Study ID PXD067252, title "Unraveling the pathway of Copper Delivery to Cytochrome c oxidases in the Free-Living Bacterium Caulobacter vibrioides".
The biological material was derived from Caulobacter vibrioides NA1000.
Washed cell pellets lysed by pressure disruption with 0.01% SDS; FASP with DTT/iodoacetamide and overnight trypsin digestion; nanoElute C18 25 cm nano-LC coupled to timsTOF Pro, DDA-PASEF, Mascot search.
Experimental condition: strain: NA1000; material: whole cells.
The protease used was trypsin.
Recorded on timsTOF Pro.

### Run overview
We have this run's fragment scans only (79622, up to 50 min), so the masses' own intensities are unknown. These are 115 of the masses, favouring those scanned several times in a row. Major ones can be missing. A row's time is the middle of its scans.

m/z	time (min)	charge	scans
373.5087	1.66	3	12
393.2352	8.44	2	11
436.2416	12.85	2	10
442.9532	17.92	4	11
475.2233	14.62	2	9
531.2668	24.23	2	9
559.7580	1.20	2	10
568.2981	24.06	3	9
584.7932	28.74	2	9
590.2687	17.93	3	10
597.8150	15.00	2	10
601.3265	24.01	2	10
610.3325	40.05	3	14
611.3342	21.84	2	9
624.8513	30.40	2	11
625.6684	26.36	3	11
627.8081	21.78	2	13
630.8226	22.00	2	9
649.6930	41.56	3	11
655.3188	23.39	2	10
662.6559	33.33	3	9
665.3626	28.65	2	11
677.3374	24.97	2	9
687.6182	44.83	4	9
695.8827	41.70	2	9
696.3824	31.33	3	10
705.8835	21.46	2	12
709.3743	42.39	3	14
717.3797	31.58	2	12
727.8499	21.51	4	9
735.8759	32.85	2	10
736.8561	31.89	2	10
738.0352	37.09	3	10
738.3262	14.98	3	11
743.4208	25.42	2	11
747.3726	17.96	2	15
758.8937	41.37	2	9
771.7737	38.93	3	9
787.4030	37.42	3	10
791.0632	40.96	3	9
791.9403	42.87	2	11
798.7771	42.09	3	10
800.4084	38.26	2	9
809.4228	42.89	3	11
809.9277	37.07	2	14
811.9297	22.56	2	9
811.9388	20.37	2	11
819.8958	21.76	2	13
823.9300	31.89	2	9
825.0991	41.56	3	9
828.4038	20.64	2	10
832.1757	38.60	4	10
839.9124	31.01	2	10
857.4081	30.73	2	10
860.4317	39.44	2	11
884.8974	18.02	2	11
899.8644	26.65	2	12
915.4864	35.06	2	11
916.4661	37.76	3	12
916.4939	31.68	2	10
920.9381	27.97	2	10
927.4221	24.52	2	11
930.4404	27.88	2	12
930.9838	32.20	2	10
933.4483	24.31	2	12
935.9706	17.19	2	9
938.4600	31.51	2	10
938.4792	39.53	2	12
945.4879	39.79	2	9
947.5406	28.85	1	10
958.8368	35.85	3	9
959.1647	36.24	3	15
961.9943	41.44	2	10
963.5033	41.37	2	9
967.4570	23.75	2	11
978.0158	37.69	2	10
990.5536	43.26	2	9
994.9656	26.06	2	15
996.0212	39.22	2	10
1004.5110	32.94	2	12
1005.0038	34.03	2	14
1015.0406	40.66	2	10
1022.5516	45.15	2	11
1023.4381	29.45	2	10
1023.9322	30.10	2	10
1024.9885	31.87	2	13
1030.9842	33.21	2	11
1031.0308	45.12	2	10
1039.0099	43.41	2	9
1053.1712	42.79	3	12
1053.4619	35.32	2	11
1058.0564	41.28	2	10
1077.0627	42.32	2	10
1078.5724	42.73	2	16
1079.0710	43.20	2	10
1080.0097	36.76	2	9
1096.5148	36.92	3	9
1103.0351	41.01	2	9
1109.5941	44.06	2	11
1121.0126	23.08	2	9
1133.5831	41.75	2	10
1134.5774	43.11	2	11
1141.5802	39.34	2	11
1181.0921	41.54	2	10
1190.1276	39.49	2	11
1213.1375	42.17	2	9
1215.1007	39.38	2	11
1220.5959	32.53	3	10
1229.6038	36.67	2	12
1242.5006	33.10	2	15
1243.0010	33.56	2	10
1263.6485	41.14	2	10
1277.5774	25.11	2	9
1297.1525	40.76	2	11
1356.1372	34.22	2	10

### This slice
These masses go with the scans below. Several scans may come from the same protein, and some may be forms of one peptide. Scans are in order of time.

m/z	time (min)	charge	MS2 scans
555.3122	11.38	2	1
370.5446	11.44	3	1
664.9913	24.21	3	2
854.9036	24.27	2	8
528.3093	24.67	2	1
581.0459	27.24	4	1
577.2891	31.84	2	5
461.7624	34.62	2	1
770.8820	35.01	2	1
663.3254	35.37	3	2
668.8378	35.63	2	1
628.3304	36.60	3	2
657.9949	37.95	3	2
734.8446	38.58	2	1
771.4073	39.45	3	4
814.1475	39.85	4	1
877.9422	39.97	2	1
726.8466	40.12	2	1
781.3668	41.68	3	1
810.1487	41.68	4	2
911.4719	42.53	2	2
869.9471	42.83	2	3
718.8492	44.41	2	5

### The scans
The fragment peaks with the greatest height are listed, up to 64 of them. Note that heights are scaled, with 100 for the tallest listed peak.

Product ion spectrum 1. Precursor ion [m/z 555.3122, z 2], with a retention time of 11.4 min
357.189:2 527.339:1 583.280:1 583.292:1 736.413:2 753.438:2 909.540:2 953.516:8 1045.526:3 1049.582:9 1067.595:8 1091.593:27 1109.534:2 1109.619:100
Assigned peaks: y4 527.339, y6 +PE 753.438, y7 +R 909.540, b3 +AER 357.189, b5 +PE 583.280, y6-NH3 736.413, prec 1109.619
Proposed peptide: AERPERPVR
Probability correct: 0.90
From: DEAD-box ATP-dependent RNA helicase RhpA (rhlB, A0A0H3C8I9)

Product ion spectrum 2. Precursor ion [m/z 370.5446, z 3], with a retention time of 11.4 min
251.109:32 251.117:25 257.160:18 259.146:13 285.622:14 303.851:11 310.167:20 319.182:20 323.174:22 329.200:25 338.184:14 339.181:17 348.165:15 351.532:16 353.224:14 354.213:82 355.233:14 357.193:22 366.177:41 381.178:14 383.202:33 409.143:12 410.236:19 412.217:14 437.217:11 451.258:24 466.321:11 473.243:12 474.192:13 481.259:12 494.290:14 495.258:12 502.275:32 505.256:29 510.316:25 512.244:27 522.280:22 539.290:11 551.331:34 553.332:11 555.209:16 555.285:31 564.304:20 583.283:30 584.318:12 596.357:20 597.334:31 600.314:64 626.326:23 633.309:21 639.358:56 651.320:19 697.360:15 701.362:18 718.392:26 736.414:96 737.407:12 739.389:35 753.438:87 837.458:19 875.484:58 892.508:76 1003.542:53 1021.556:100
The same neutral mass as scan 1, at another charge and at about the same time. Recurring here: scan 1's b3, b5 and y6.
Assigned peaks: y6 753.438, y7^3 +R 303.851, b3 +AER 357.193, b5 +PE 583.283, b6 +R 739.389, y2-NH3 257.160, y3-NH3 354.213, y4-NH3 510.316, y5-NH3 639.358, y6-NH3 736.414, y7-NH3 892.508, y8-NH3 1021.556, b3-H2O 339.181, b4-NH3 437.217, a3 329.200, a5 555.285, internal-ERP 383.202, internal-ERPE 512.244
Proposed peptide: AERPERPVR
Probability correct: 0.85
Other candidates: another sequence or form (0.15)
From: DEAD-box ATP-dependent RNA helicase RhpA (rhlB, A0A0H3C8I9)

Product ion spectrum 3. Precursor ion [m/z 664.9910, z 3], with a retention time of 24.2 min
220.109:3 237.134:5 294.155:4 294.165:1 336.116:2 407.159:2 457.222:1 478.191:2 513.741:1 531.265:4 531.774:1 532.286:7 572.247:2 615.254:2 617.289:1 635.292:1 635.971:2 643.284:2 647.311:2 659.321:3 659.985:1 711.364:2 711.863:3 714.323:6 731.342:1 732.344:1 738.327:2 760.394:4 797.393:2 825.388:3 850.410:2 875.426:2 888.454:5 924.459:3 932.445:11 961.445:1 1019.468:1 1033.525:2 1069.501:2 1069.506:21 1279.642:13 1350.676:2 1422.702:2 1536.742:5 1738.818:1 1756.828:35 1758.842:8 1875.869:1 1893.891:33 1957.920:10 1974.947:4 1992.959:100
Assigned peaks: y4 532.286, y5 +D 647.311, y6 +L 760.394, y7 +D 875.426, y8 +G 932.445, y9 +H 1069.501, y11 +PI 1279.642, y12 +A 1350.676, y13^2 +A 711.364, y14 +D 1536.742, y15^2 +Y 850.410, y16 +G 1756.828, y17 +H 1893.891, b2 +VH 237.134, b3 +G 294.155, b4 +Y 457.222, b5 +D 572.247, b6 +A 643.284, b7 +A 714.323, b9 +PI 924.459, b10^2 +H 531.265, b12^2 +GD 617.289, b14^2 +LD 731.342, y16-H2O 1738.818, y17-H2O 1875.869, b4-H2O^2 220.109, prec-NH3^3 659.321, prec 1992.959, internal-GYDA 407.159, y13^2+i 711.863
Proposed peptide: VHGYDAAPIHGDLDQTQR
Probability correct: 0.99
From: DEAD-box ATP-dependent RNA helicase RhpA (rhlB, A0A0H3C8I9)

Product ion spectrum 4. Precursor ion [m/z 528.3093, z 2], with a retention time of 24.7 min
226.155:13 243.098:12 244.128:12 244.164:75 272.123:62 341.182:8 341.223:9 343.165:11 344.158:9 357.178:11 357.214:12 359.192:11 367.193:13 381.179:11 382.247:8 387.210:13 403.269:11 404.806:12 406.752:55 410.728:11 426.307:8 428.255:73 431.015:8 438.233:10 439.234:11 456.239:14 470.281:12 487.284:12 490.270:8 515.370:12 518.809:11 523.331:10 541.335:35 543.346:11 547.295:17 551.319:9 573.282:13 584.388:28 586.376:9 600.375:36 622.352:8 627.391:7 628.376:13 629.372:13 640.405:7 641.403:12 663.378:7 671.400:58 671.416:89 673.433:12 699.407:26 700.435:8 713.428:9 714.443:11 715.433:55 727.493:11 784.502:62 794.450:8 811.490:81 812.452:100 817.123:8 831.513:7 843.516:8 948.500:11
Assigned peaks: no assignments
Proposed peptide: unknown

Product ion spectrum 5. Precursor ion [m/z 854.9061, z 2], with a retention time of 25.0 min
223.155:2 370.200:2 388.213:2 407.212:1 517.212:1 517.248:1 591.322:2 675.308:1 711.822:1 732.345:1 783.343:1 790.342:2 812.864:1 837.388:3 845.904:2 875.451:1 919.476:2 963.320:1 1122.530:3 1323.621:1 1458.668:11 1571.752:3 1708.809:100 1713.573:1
Assigned peaks: y3 +TMR 407.212, y5 +LA 591.322, y9 919.476, y14 1458.668, y15 +I 1571.752, b3 +HIH 388.213, b4 +E 517.248, b6 +AS 675.308, b7 +D 790.342, b3-H2O 370.200, a2 223.155, prec-H2O^2 845.904, prec 1708.809
Proposed peptide: HIHEASDGAEALATMR
Probability correct: 0.99
From: Two-component receiver protein CleE (cleE, A0A0H3CCP9)

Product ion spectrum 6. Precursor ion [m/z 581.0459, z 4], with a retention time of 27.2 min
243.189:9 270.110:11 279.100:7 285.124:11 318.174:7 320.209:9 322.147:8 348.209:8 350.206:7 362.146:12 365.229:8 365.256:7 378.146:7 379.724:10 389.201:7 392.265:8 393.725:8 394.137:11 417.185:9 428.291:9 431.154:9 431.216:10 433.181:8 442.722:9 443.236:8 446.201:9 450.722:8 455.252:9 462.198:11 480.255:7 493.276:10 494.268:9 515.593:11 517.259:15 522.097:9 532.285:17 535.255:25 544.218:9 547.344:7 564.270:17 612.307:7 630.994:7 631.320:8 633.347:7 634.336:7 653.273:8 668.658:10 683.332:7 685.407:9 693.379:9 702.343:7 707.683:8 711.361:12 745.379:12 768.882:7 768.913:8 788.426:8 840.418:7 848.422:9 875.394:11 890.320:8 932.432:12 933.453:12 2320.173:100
Against scan 3, the neutral mass is about 328.20 Da heavier. Recurring here: that scan's y4, y8 and y13^2.
Assigned peaks: y4 532.285, y8 932.432, y9^2 +H 535.255, y13^2 711.361, y14^2 +D 768.882, y19^3 707.683, y20^3 +L 745.379, b4 428.291, y11-H2O^2 631.320, y13-H2O^2 702.343, b5-H2O 547.344
Proposed peptide: SLKVHGYDAAPIHGDLDQTQR
Probability correct: 0.90
From: DEAD-box ATP-dependent RNA helicase RhpA (rhlB, A0A0H3C8I9)

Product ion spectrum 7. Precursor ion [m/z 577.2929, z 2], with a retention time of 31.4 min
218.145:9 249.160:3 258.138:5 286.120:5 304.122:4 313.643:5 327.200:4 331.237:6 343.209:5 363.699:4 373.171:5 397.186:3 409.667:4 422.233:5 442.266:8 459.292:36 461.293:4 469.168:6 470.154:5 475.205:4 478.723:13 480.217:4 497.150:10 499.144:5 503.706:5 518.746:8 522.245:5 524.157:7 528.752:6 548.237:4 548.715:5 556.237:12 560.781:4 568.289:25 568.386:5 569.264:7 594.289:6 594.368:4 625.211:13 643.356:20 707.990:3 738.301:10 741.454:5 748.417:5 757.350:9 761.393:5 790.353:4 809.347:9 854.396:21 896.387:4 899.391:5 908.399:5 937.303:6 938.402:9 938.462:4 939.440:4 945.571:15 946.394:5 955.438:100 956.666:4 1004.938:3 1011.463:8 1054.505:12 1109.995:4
Assigned peaks: no assignments
Proposed peptide: no confident match

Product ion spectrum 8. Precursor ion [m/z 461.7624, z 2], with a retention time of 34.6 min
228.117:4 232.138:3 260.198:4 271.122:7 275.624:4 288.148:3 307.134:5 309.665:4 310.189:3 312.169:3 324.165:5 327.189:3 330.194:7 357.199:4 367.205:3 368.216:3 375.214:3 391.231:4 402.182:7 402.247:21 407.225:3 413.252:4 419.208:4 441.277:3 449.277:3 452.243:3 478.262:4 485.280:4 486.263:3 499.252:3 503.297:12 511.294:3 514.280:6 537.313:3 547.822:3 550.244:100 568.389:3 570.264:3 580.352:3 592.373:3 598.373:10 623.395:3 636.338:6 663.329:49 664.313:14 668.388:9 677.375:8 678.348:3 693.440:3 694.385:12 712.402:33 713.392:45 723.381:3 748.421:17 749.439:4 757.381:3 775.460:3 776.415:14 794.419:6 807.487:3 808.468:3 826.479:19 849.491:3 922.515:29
Assigned peaks: y2 +LK 260.198, b2 +MR 288.148, b4 +FD 550.244, b4^2 275.624, b5 +L 663.329, b6 +L 776.415, b2-NH3 271.122, a3 407.225, a6 748.421, prec 922.515
Proposed peptide: MRFDLLK
Probability correct: 0.80
Other candidates: another sequence or form (0.20)
From: Two-component receiver protein CleE (cleE, A0A0H3CCP9), if the peptide is right

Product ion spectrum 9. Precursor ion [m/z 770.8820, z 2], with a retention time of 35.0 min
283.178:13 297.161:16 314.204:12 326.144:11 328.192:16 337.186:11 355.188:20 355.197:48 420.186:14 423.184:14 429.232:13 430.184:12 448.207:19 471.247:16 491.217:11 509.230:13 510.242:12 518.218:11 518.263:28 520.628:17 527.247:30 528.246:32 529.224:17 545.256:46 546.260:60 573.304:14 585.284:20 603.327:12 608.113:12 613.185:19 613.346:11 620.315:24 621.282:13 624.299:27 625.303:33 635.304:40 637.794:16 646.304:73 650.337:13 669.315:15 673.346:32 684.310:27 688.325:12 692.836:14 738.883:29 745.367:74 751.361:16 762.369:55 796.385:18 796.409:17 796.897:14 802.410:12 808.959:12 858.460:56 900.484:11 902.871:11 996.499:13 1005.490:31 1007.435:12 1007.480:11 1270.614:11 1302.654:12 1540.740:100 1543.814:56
Assigned peaks: y4 448.207, y5 +P 545.256, y6 +T 646.304, y7 +V 745.367, y8 +L 858.460, y9 +M(ox) 1005.490, y11^2 +TY 635.304, b7 796.385, b9 +VT 996.499, y5-H2O 527.247, b4-H2O 355.197, b5-H2O 518.263, prec-CH4SO^2 738.883, prec-NH3^2 762.369
Proposed peptide: TGITYM(ox)LVTPADDK
Probability correct: 0.99
From: DEAD-box ATP-dependent RNA helicase RhpA (rhlB, A0A0H3C8I9)

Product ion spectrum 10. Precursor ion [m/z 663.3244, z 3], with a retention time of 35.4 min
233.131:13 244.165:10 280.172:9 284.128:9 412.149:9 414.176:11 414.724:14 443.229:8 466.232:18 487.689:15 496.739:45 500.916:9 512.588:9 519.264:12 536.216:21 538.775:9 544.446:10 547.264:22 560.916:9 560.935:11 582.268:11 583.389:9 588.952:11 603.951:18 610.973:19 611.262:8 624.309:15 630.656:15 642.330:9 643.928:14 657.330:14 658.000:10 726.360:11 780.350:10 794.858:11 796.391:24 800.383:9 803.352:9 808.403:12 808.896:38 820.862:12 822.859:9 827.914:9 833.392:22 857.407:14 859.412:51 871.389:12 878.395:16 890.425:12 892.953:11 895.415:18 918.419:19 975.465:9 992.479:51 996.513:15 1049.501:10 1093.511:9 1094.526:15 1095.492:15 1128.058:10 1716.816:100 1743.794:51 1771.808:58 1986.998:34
Relative to scan 9, the neutral mass is about 447.20 Da heavier. Shared peaks include scan 9's b7 and b9. Shifted by that mass: that scan's y4 to 895.415 (y8 here), y5 to 992.479 (y9 here), y6 to 1093.511 (y10 here).
Assigned peaks: y4 466.232, y8 895.415, y9 +P 992.479, y9^2 496.739, y10 +T 1093.511, y10^2 547.264, y14^2 808.403, y15 +T 1716.816, b7 796.391, b9 +VT 996.513, y8-NH3 878.395, a3 244.165, prec-H2O^3 657.330
Proposed peptide: TGITYM(ox)LVTPADDKGFDK
Probability correct: 0.90
From: DEAD-box ATP-dependent RNA helicase RhpA (rhlB, A0A0H3C8I9)

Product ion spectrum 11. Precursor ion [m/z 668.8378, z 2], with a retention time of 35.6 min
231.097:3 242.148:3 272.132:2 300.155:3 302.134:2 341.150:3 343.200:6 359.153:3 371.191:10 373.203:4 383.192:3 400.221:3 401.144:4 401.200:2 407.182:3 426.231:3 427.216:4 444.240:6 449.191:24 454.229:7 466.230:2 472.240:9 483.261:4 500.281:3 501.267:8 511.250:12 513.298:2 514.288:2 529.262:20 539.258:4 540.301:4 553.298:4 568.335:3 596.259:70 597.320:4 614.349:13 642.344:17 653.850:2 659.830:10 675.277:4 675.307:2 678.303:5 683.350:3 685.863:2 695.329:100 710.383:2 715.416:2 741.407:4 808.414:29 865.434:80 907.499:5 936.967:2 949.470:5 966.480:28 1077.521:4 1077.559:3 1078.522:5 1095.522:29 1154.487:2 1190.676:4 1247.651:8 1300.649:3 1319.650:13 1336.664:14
Assigned peaks: y3 +C(cam)NR 449.191, y4 +F 596.259, y5 +V 695.329, y6 +I 808.414, y7 +G 865.434, y8 +T 966.480, y9 +E 1095.522, b3 +AGI 242.148, b4 +E 371.191, b5 +T 472.240, b6 +G 529.262, b7 +I 642.344, b8 +V 741.407, y2-NH3 272.132, y5-NH3 678.303, y9-H2O 1077.521, y9-H2O^2 539.258, b5-H2O 454.229, b6-H2O 511.250, a6 501.267, a7 614.349, prec-H2O^2 659.830, prec 1336.664, internal-ET 231.097, internal-GIE 300.155, internal-GIET 401.200, y9-H2O+i 1078.522
Proposed peptide: AGIETGIVFC(cam)NR
Probability correct: 0.99
From: DEAD-box ATP-dependent RNA helicase RhpA (rhlB, A0A0H3C8I9)

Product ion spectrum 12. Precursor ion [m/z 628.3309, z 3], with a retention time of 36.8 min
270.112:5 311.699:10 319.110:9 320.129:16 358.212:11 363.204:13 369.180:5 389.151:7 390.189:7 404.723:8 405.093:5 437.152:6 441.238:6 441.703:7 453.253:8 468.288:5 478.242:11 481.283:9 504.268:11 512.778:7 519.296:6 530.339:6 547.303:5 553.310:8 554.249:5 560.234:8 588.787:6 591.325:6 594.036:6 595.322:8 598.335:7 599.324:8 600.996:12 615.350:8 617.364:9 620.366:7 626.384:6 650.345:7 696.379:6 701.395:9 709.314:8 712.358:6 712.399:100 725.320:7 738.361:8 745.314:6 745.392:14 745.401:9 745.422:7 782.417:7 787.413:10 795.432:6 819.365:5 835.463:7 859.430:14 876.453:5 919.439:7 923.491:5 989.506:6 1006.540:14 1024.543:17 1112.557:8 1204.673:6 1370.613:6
Assigned peaks: y5 615.350, y6 +P 712.399, y7 +M(ox) 859.430, b3 +KQT 358.212, b8 923.491, b9 +T 1024.543, b9^2 512.778, y7-CH4SO 795.432, b8-H2O^2 453.253, b9-H2O 1006.540, b9-NH3^2 504.268, internal-ATM(ox) 320.129, internal-PEIT 441.238
Proposed peptide: KQTLFFSATM(ox)PPEITR
Probability correct: 0.90
From: DEAD-box ATP-dependent RNA helicase RhpA (rhlB, A0A0H3C8I9)

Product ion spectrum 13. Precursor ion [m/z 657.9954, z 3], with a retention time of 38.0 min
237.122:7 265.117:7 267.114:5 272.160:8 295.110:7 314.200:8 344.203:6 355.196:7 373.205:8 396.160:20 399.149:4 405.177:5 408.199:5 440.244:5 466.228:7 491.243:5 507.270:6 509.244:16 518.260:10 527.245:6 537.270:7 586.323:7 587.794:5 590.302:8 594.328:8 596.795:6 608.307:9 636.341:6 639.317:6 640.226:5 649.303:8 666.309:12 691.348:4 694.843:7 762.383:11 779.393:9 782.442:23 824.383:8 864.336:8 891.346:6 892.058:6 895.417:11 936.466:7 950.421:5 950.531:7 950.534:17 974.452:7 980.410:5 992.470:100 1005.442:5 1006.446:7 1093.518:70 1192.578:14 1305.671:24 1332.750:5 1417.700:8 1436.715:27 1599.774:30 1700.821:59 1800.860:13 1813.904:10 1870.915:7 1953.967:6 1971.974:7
Compared with scan 10, the neutral mass is about 15.99 Da lighter. The peaks in common include scan 10's y4, y8, y9 and y10. Shifted by that mass: that scan's y15 to 1700.821.
Assigned peaks: y4 466.228, y5 +K 594.328, y7 +DD 824.383, y8 +A 895.417, y9 +P 992.470, y10 +T 1093.518, y11 +V 1192.578, y11^2 596.795, y12 +L 1305.671, y13 +M 1436.715, y14 +Y 1599.774, y15 +T 1700.821, y16 +I 1813.904, y17 +G 1870.915, b3 +TGI 272.160, b4 +T 373.205, y6-H2O 691.348, y9-H2O 974.452, y11-H2O^2 587.794, b4-H2O 355.196, b5-H2O 518.260, b6-H2O 649.303, b7-H2O 762.383, prec 1971.974, internal-TY-CO 237.122, internal-TY 265.117, internal-YM-CO 267.114, internal-YM 295.110, internal-MLV 344.203, internal-TYM 396.160, internal-PADD 399.149, internal-YML 408.199, internal-ITYM 509.244, internal-PADDK 527.245
Proposed peptide: TGITYMLVTPADDKGFDK
Probability correct: 0.99
From: DEAD-box ATP-dependent RNA helicase RhpA (rhlB, A0A0H3C8I9)

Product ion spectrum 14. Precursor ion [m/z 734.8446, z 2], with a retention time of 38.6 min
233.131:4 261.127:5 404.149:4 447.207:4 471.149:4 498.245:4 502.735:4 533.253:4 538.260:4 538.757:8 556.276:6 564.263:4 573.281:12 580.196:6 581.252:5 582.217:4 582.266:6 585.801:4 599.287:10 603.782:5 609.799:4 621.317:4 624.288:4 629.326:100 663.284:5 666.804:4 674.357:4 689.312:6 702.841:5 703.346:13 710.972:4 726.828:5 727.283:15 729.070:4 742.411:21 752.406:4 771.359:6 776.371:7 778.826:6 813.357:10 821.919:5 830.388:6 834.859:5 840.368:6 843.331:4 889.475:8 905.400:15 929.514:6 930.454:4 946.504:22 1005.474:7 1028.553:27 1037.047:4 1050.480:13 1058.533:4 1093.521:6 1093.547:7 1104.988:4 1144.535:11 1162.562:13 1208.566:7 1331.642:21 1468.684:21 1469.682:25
Assigned peaks: y5 629.326, y6 +I 742.411, y7 +F 889.475, y8 +G 946.504, y9 +M(ox) 1093.547, y10 +D 1208.566, b2 +M(ox)L 261.127, b6 727.283, b7 +I 840.368, y9-H2O^2 538.260, y9-NH3^2 538.757, b6-CH4SO 663.284, b7-CH4SO 776.371, a2 233.131, prec 1468.684, prec+i 1469.682
Proposed peptide: M(ox)LDM(ox)GFIPDIER
Probability correct: 0.99
From: DEAD-box ATP-dependent RNA helicase RhpA (rhlB, A0A0H3C8I9)

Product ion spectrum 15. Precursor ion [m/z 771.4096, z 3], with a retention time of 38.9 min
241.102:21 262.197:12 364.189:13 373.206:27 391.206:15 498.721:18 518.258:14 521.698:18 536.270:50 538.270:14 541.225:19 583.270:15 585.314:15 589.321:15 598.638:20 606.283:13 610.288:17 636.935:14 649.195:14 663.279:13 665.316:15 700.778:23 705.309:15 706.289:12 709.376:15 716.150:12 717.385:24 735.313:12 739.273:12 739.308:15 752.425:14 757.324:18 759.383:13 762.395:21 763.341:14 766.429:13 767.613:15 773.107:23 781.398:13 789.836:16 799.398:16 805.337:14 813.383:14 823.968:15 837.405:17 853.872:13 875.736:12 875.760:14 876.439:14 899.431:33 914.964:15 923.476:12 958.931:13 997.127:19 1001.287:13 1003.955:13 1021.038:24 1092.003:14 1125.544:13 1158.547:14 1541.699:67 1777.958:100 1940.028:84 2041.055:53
Compared with scan 13, the neutral mass is about 340.24 Da heavier. The peaks in common include scan 13's b4. Shifted by that mass: scan 13's y14 to 1940.028 (y17 here), y15 to 2041.055 (y18 here).
Assigned peaks: y13^2 717.385, y17 1940.028, y18 +T 2041.055, y18^2 1021.038, b4 373.206, b5 +Y 536.270, b5-H2O 518.258, b7-H2O 762.395
Proposed peptide: TGITYMLVTPADDKGFDKVIK
Probability correct: 0.60
Other candidates: another sequence or form (0.40)
From: DEAD-box ATP-dependent RNA helicase RhpA (rhlB, A0A0H3C8I9), if the peptide is right

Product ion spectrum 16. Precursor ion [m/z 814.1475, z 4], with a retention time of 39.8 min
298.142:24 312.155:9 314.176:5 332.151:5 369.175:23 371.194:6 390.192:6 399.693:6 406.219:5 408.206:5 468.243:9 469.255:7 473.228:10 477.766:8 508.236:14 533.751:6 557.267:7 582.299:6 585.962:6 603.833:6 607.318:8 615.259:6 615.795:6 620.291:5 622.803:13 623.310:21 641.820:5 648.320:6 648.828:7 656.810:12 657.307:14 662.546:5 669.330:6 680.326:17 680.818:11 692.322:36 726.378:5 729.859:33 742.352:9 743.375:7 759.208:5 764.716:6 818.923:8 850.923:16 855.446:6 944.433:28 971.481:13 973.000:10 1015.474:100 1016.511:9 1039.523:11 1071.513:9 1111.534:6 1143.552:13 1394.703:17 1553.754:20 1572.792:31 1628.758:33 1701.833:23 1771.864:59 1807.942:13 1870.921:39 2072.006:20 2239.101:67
Assigned peaks: y10 1143.552, y11^2 +T 622.803, y12^2 +D 680.326, y13^2 +V 729.859, y15^2 +EI 850.923, y16 +A 1771.864, y17 +V 1870.921, y18^2 +A 971.481, y20^2 +AE 1071.513, y21 +P 2239.101, b7^2 408.206, b8 +E 944.433, b9 +A 1015.474, b9^2 508.236, b12^2 +PAE 656.810, b13^2 +A 692.322, b15 +VA 1553.754, y12-CH4SO^2 648.320, y13-CH4SO 1394.703, y15-CH4SO^2 818.923, y20-CH4SO^2 1039.523, y21-NH3^2 1111.534, b7-NH3^2 399.693, internal-EAP 298.142, internal-EAPA 369.175, internal-AEAV 371.194, internal-PAEAV 468.243, b12^2+i 657.307
Proposed peptide: ERAEETVEAPAEAVAEIVDTPAM(ox)AEERPAR
Probability correct: 0.90
From: DEAD-box ATP-dependent RNA helicase RhpA (rhlB, A0A0H3C8I9)

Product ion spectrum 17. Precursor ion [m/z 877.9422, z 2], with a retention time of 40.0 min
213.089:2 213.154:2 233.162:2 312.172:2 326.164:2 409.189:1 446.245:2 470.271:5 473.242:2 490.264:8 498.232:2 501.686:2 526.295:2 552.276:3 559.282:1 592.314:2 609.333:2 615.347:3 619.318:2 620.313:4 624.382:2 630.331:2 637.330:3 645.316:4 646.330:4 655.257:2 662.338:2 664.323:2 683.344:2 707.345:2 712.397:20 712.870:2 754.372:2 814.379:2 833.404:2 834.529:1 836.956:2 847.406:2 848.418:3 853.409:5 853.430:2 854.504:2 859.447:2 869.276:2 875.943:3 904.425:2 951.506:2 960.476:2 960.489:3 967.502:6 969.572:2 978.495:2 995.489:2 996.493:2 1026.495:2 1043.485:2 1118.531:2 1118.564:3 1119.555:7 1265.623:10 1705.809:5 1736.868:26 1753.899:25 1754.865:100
Against scan 12, the neutral mass is about 128.10 Da lighter. The peaks in common include that scan's y5, y6 and y7.
Assigned peaks: y5 615.347, y6 +P 712.397, y7 +M(ox) 859.447, y8 +T 960.476, y10 +SA 1118.564, y11 +F 1265.623, b4 490.264, b5 +F 637.330, b9 1043.485, y13-H2O^2 754.372, b2-NH3 213.089, b4-NH3 473.242, b5-H2O 619.318, b5-NH3 620.313, b6-NH3 707.345, prec 1754.865
Proposed peptide: QTLFFSATM(ox)PPEITR
Probability correct: 0.90
From: DEAD-box ATP-dependent RNA helicase RhpA (rhlB, A0A0H3C8I9)

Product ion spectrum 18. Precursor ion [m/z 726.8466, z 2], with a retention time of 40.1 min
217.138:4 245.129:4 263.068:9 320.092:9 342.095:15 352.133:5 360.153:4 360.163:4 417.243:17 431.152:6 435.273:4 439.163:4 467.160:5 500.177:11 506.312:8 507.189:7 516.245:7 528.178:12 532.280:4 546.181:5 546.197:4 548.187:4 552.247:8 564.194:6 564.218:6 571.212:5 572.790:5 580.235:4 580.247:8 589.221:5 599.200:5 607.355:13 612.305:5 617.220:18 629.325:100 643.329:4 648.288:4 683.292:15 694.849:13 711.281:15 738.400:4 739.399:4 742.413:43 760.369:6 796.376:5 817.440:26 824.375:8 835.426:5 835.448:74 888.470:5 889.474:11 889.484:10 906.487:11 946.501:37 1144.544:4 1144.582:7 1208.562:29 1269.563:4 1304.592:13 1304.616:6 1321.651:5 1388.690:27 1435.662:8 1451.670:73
Relative to scan 14, this peptide measures about 16.00 Da lighter. Recurring here: scan 14's y5, y6, y7, y8 and y10. Shifted by that mass: that scan's b2 to 245.129, b6 to 711.281, b7 to 824.375.
Assigned peaks: y3 +IER 417.243, y4 +D 532.280, y5 +P 629.325, y6 +I 742.413, y7 +F 889.474, y8 +G 946.501, y10 +DM(ox) 1208.562, y11 +L 1321.651, b2 +ML 245.129, b3 +D 360.163, b4 +M(ox) 507.189, b5 +G 564.218, b6 +F 711.281, b7 +I 824.375, y5-NH3 612.305, y11-NH3 1304.616, b5-H2O 546.197, b7-CH4SO 760.369, a2 217.138, a6 683.292, a7 796.376, prec-CH4SO^2 694.849, internal-DM(ox)G 320.092, internal-M(ox)GF 352.133, internal-DM(ox)GF 467.160
Proposed peptide: MLDM(ox)GFIPDIER
Probability correct: 0.99
From: DEAD-box ATP-dependent RNA helicase RhpA (rhlB, A0A0H3C8I9)

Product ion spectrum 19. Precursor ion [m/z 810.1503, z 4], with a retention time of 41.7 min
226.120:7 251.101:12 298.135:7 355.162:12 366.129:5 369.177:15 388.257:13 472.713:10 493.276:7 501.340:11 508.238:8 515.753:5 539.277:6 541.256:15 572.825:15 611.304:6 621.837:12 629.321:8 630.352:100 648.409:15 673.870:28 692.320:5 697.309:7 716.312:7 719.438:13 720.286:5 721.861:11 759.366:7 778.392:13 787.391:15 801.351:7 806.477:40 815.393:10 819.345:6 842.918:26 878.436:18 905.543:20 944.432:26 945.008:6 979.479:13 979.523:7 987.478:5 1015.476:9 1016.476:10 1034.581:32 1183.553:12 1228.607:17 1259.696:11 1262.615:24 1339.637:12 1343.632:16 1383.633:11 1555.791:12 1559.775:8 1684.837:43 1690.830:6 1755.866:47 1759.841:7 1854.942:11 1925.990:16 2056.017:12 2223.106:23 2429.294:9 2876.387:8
Compared with scan 16, the neutral mass is about 15.99 Da lighter. Shared peaks include that scan's b8, b9, b9^2 and b13^2. Shifted by that mass, divided by the ion's charge: that scan's y13^2 to 721.861, y15^2 to 842.918, y16 to 1755.866, y17 to 1854.942, y21 to 2223.106.
Assigned peaks: y9^2 515.753, y11 +TP 1228.607, y12 +D 1343.632, y13^2 +V 721.861, y14 +I 1555.791, y14^2 778.392, y15 +E 1684.837, y15^2 842.918, y16 +A 1755.866, y16^2 878.436, y17 +V 1854.942, y18 +A 1925.990, y21 +PAE 2223.106, b6 716.312, b7 +V 815.393, b8 +E 944.432, b8^2 472.713, b9 +A 1015.476, b9^2 508.238, b11 +PA 1183.553, b13 +EA 1383.633, b13^2 692.320, a7 787.391, a9 987.478, internal-EAPA 369.177, b9+i 1016.476
Proposed peptide: ERAEETVEAPAEAVAEIVDTPAMAEERPAR
Probability correct: 0.90
From: DEAD-box ATP-dependent RNA helicase RhpA (rhlB, A0A0H3C8I9)

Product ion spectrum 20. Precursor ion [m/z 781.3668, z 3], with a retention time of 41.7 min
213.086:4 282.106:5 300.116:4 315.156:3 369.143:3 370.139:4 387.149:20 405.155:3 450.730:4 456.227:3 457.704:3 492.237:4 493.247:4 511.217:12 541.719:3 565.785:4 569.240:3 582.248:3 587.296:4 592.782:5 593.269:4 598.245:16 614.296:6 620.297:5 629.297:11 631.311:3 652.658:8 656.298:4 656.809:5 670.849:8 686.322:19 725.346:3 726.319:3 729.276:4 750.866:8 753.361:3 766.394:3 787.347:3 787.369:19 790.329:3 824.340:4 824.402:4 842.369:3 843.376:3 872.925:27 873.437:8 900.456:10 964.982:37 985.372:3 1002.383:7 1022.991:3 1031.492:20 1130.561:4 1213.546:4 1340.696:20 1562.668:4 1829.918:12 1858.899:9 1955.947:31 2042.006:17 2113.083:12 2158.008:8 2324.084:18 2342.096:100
Assigned peaks: y4 492.237, y5 +H 629.297, y5^2 315.156, y6 +G 686.322, y7 +T 787.369, y8 +I 900.456, y8^2 450.730, y9 +M 1031.492, y10 +V 1130.561, y10^2 565.785, y12 +PI 1340.696, y12^2 670.849, y13^2 +C(cam) 750.866, y14^2 +F 824.402, y15^2 +P 872.925, y16 +N 1858.899, y17 +P 1955.947, y19 +DS 2158.008, b3 +SPD 300.116, b4 +S 387.149, b6 +PN 598.245, b8 +PF 842.369, b9 +C(cam) 1002.383, b3-H2O 282.106, b4-H2O 369.143, b9-NH3 985.372, prec 2342.096, internal-PD 213.086, internal-PNPF 456.227, internal-PDSPN 511.217, b8+i 843.376
Proposed peptide: SPDSPNPFC(cam)PIVMITGHSTER
Probability correct: 0.99
From: Two-component receiver protein CleE (cleE, A0A0H3CCP9)

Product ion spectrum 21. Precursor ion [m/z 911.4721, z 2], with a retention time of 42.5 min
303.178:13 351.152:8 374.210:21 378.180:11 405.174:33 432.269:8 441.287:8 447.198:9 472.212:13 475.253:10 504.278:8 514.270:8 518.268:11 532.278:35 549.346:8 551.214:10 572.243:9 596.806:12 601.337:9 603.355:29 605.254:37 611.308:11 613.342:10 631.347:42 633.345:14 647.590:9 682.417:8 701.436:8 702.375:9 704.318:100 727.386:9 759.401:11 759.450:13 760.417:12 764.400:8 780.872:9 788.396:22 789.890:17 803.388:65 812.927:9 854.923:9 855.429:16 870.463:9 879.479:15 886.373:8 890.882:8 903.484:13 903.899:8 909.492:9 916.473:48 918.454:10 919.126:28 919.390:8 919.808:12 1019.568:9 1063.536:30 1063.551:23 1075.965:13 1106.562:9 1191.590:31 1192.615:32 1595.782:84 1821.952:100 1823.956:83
Assigned peaks: y5 605.254, y6 +V 704.318, y7 +V 803.388, y8 +L 916.473, y9 +F 1063.536, y10 +Q 1191.590, y14 1595.782, y15^2 +L 854.923, b3 +LLM(ox) 374.210, b4 +T 475.253, b5 +G 532.278, b6 +V 631.347, b7 +Q 759.401, b9 +FL 1019.568, y4-H2O 472.212, y14-NH3^2 789.890, b5-H2O 514.270, b6-H2O 613.342, a6 603.355, y15^2+i 855.429
Proposed peptide: LLM(ox)TGVQFLVVDEADR
Probability correct: 0.99
From: DEAD-box ATP-dependent RNA helicase RhpA (rhlB, A0A0H3C8I9)

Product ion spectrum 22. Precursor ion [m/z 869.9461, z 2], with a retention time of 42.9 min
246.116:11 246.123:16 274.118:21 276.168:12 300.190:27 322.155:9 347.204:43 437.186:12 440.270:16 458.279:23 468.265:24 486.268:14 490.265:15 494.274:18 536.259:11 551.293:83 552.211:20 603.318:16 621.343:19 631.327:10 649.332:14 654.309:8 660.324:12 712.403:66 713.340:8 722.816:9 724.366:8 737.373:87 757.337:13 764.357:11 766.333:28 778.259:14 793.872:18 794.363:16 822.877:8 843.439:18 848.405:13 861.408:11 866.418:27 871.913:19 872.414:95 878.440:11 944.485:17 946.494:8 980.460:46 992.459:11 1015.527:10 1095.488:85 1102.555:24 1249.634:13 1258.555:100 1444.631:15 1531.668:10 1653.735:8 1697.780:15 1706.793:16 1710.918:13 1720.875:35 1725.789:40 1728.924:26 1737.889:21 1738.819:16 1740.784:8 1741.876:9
Compared with scan 17, this peptide measures about 15.99 Da lighter. Shared peaks include scan 17's b4 and y6. Moved by the same mass: scan 17's y7 to 843.439, y8 to 944.485, y10 to 1102.555, y11 to 1249.634.
Assigned peaks: y2 +TR 276.168, y6 712.403, y7 +M 843.439, y8 +T 944.485, y9 +A 1015.527, y10 +S 1102.555, y11 +F 1249.634, b4 490.265, b6 +FS 724.366, b8-H2O 878.440
Proposed peptide: QTLFFSATMPPEITR
Probability correct: 0.90
From: DEAD-box ATP-dependent RNA helicase RhpA (rhlB, A0A0H3C8I9)

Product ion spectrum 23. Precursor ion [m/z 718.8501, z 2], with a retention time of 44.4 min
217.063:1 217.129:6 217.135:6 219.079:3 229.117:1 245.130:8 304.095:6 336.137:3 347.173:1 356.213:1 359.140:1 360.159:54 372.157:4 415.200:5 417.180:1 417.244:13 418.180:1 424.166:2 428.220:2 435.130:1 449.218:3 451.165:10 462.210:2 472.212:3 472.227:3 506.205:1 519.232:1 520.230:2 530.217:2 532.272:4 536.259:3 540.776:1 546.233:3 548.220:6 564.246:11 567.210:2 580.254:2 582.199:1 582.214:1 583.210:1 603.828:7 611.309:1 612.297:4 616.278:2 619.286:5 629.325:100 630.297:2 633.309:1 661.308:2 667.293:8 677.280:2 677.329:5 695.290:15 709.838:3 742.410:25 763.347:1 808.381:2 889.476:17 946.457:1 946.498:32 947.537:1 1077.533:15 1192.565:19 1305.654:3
Compared with scan 18, this peptide measures about 15.99 Da lighter. Recurring here: that scan's b2, b3, y3, y4, y5, y6, y7 and y8. Shifted by that mass: that scan's b5 to 548.220, b6 to 695.290, y10 to 1192.565, y11 to 1305.654.
Assigned peaks: y3 +IER 417.244, y4 +D 532.272, y5 +P 629.325, y6 +I 742.410, y7 +F 889.476, y8 +G 946.498, y9 +M 1077.533, y10 +D 1192.565, y11 +L 1305.654, b2 +ML 245.130, b3 +D 360.159, b5 +MG 548.220, b6 +F 695.290, y5-H2O 611.309, y5-NH3 612.297, b6-H2O 677.280, a2 217.135, a6 667.293, prec-H2O^2 709.838, internal-LD 229.117, internal-DMG 304.095, internal-MGF 336.137, internal-LDMG 417.180, internal-MGFI 449.218, internal-DMGF 451.165
Proposed peptide: MLDMGFIPDIER
Probability correct: 0.99
From: DEAD-box ATP-dependent RNA helicase RhpA (rhlB, A0A0H3C8I9)

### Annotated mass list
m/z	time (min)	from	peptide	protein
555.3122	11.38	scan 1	AERPERPVR	rhlB
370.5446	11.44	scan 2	AERPERPVR	rhlB
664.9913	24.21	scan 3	VHGYDAAPIHGDLDQTQR	rhlB
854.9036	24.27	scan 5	HIHEASDGAEALATMR	cleE
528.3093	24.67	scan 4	no label	-
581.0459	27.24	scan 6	SLKVHGYDAAPIHGDLDQTQR	rhlB
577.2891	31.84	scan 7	no label	-
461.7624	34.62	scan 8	MRFDLLK (uncertain)	cleE, if the peptide is right
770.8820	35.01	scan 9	TGITYM(ox)LVTPADDK	rhlB
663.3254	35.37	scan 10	TGITYM(ox)LVTPADDKGFDK	rhlB
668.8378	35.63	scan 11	AGIETGIVFC(cam)NR	rhlB
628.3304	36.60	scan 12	KQTLFFSATM(ox)PPEITR	rhlB
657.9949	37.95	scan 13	TGITYMLVTPADDKGFDK	rhlB
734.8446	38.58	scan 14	M(ox)LDM(ox)GFIPDIER	rhlB
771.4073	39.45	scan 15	TGITYMLVTPADDKGFDKVIK (uncertain)	rhlB, if the peptide is right
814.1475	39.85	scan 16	ERAEETVEAPAEAVAEIVDTPAM(ox)AEERPAR	rhlB
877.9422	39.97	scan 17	QTLFFSATM(ox)PPEITR	rhlB
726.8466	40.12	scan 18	MLDM(ox)GFIPDIER	rhlB
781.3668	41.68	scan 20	SPDSPNPFC(cam)PIVMITGHSTER	cleE
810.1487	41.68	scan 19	ERAEETVEAPAEAVAEIVDTPAMAEERPAR	rhlB
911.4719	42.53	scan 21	LLM(ox)TGVQFLVVDEADR	rhlB
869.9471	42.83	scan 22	QTLFFSATMPPEITR	rhlB
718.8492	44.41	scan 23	MLDMGFIPDIER	rhlB

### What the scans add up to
- Scans 1, 2, 3, 6, 9, 10, 11, 12, 13, 14, 16, 17, 18, 19, 21, 22 and 23: 11 peptides of DEAD-box ATP-dependent RNA helicase RhpA (rhlB, A0A0H3C8I9). These scans cover residues 143-170, 179-194, 244-255, 265-285, 343-360, 418-447 and 475-483 of its 517 residues. Scan 15 may belong here too.
- Scans 5 and 20: 2 peptides of Two-component receiver protein CleE (cleE, A0A0H3CCP9). These scans cover residues 32-47 and 75-95 of its 180 residues. Scan 8 may belong here too.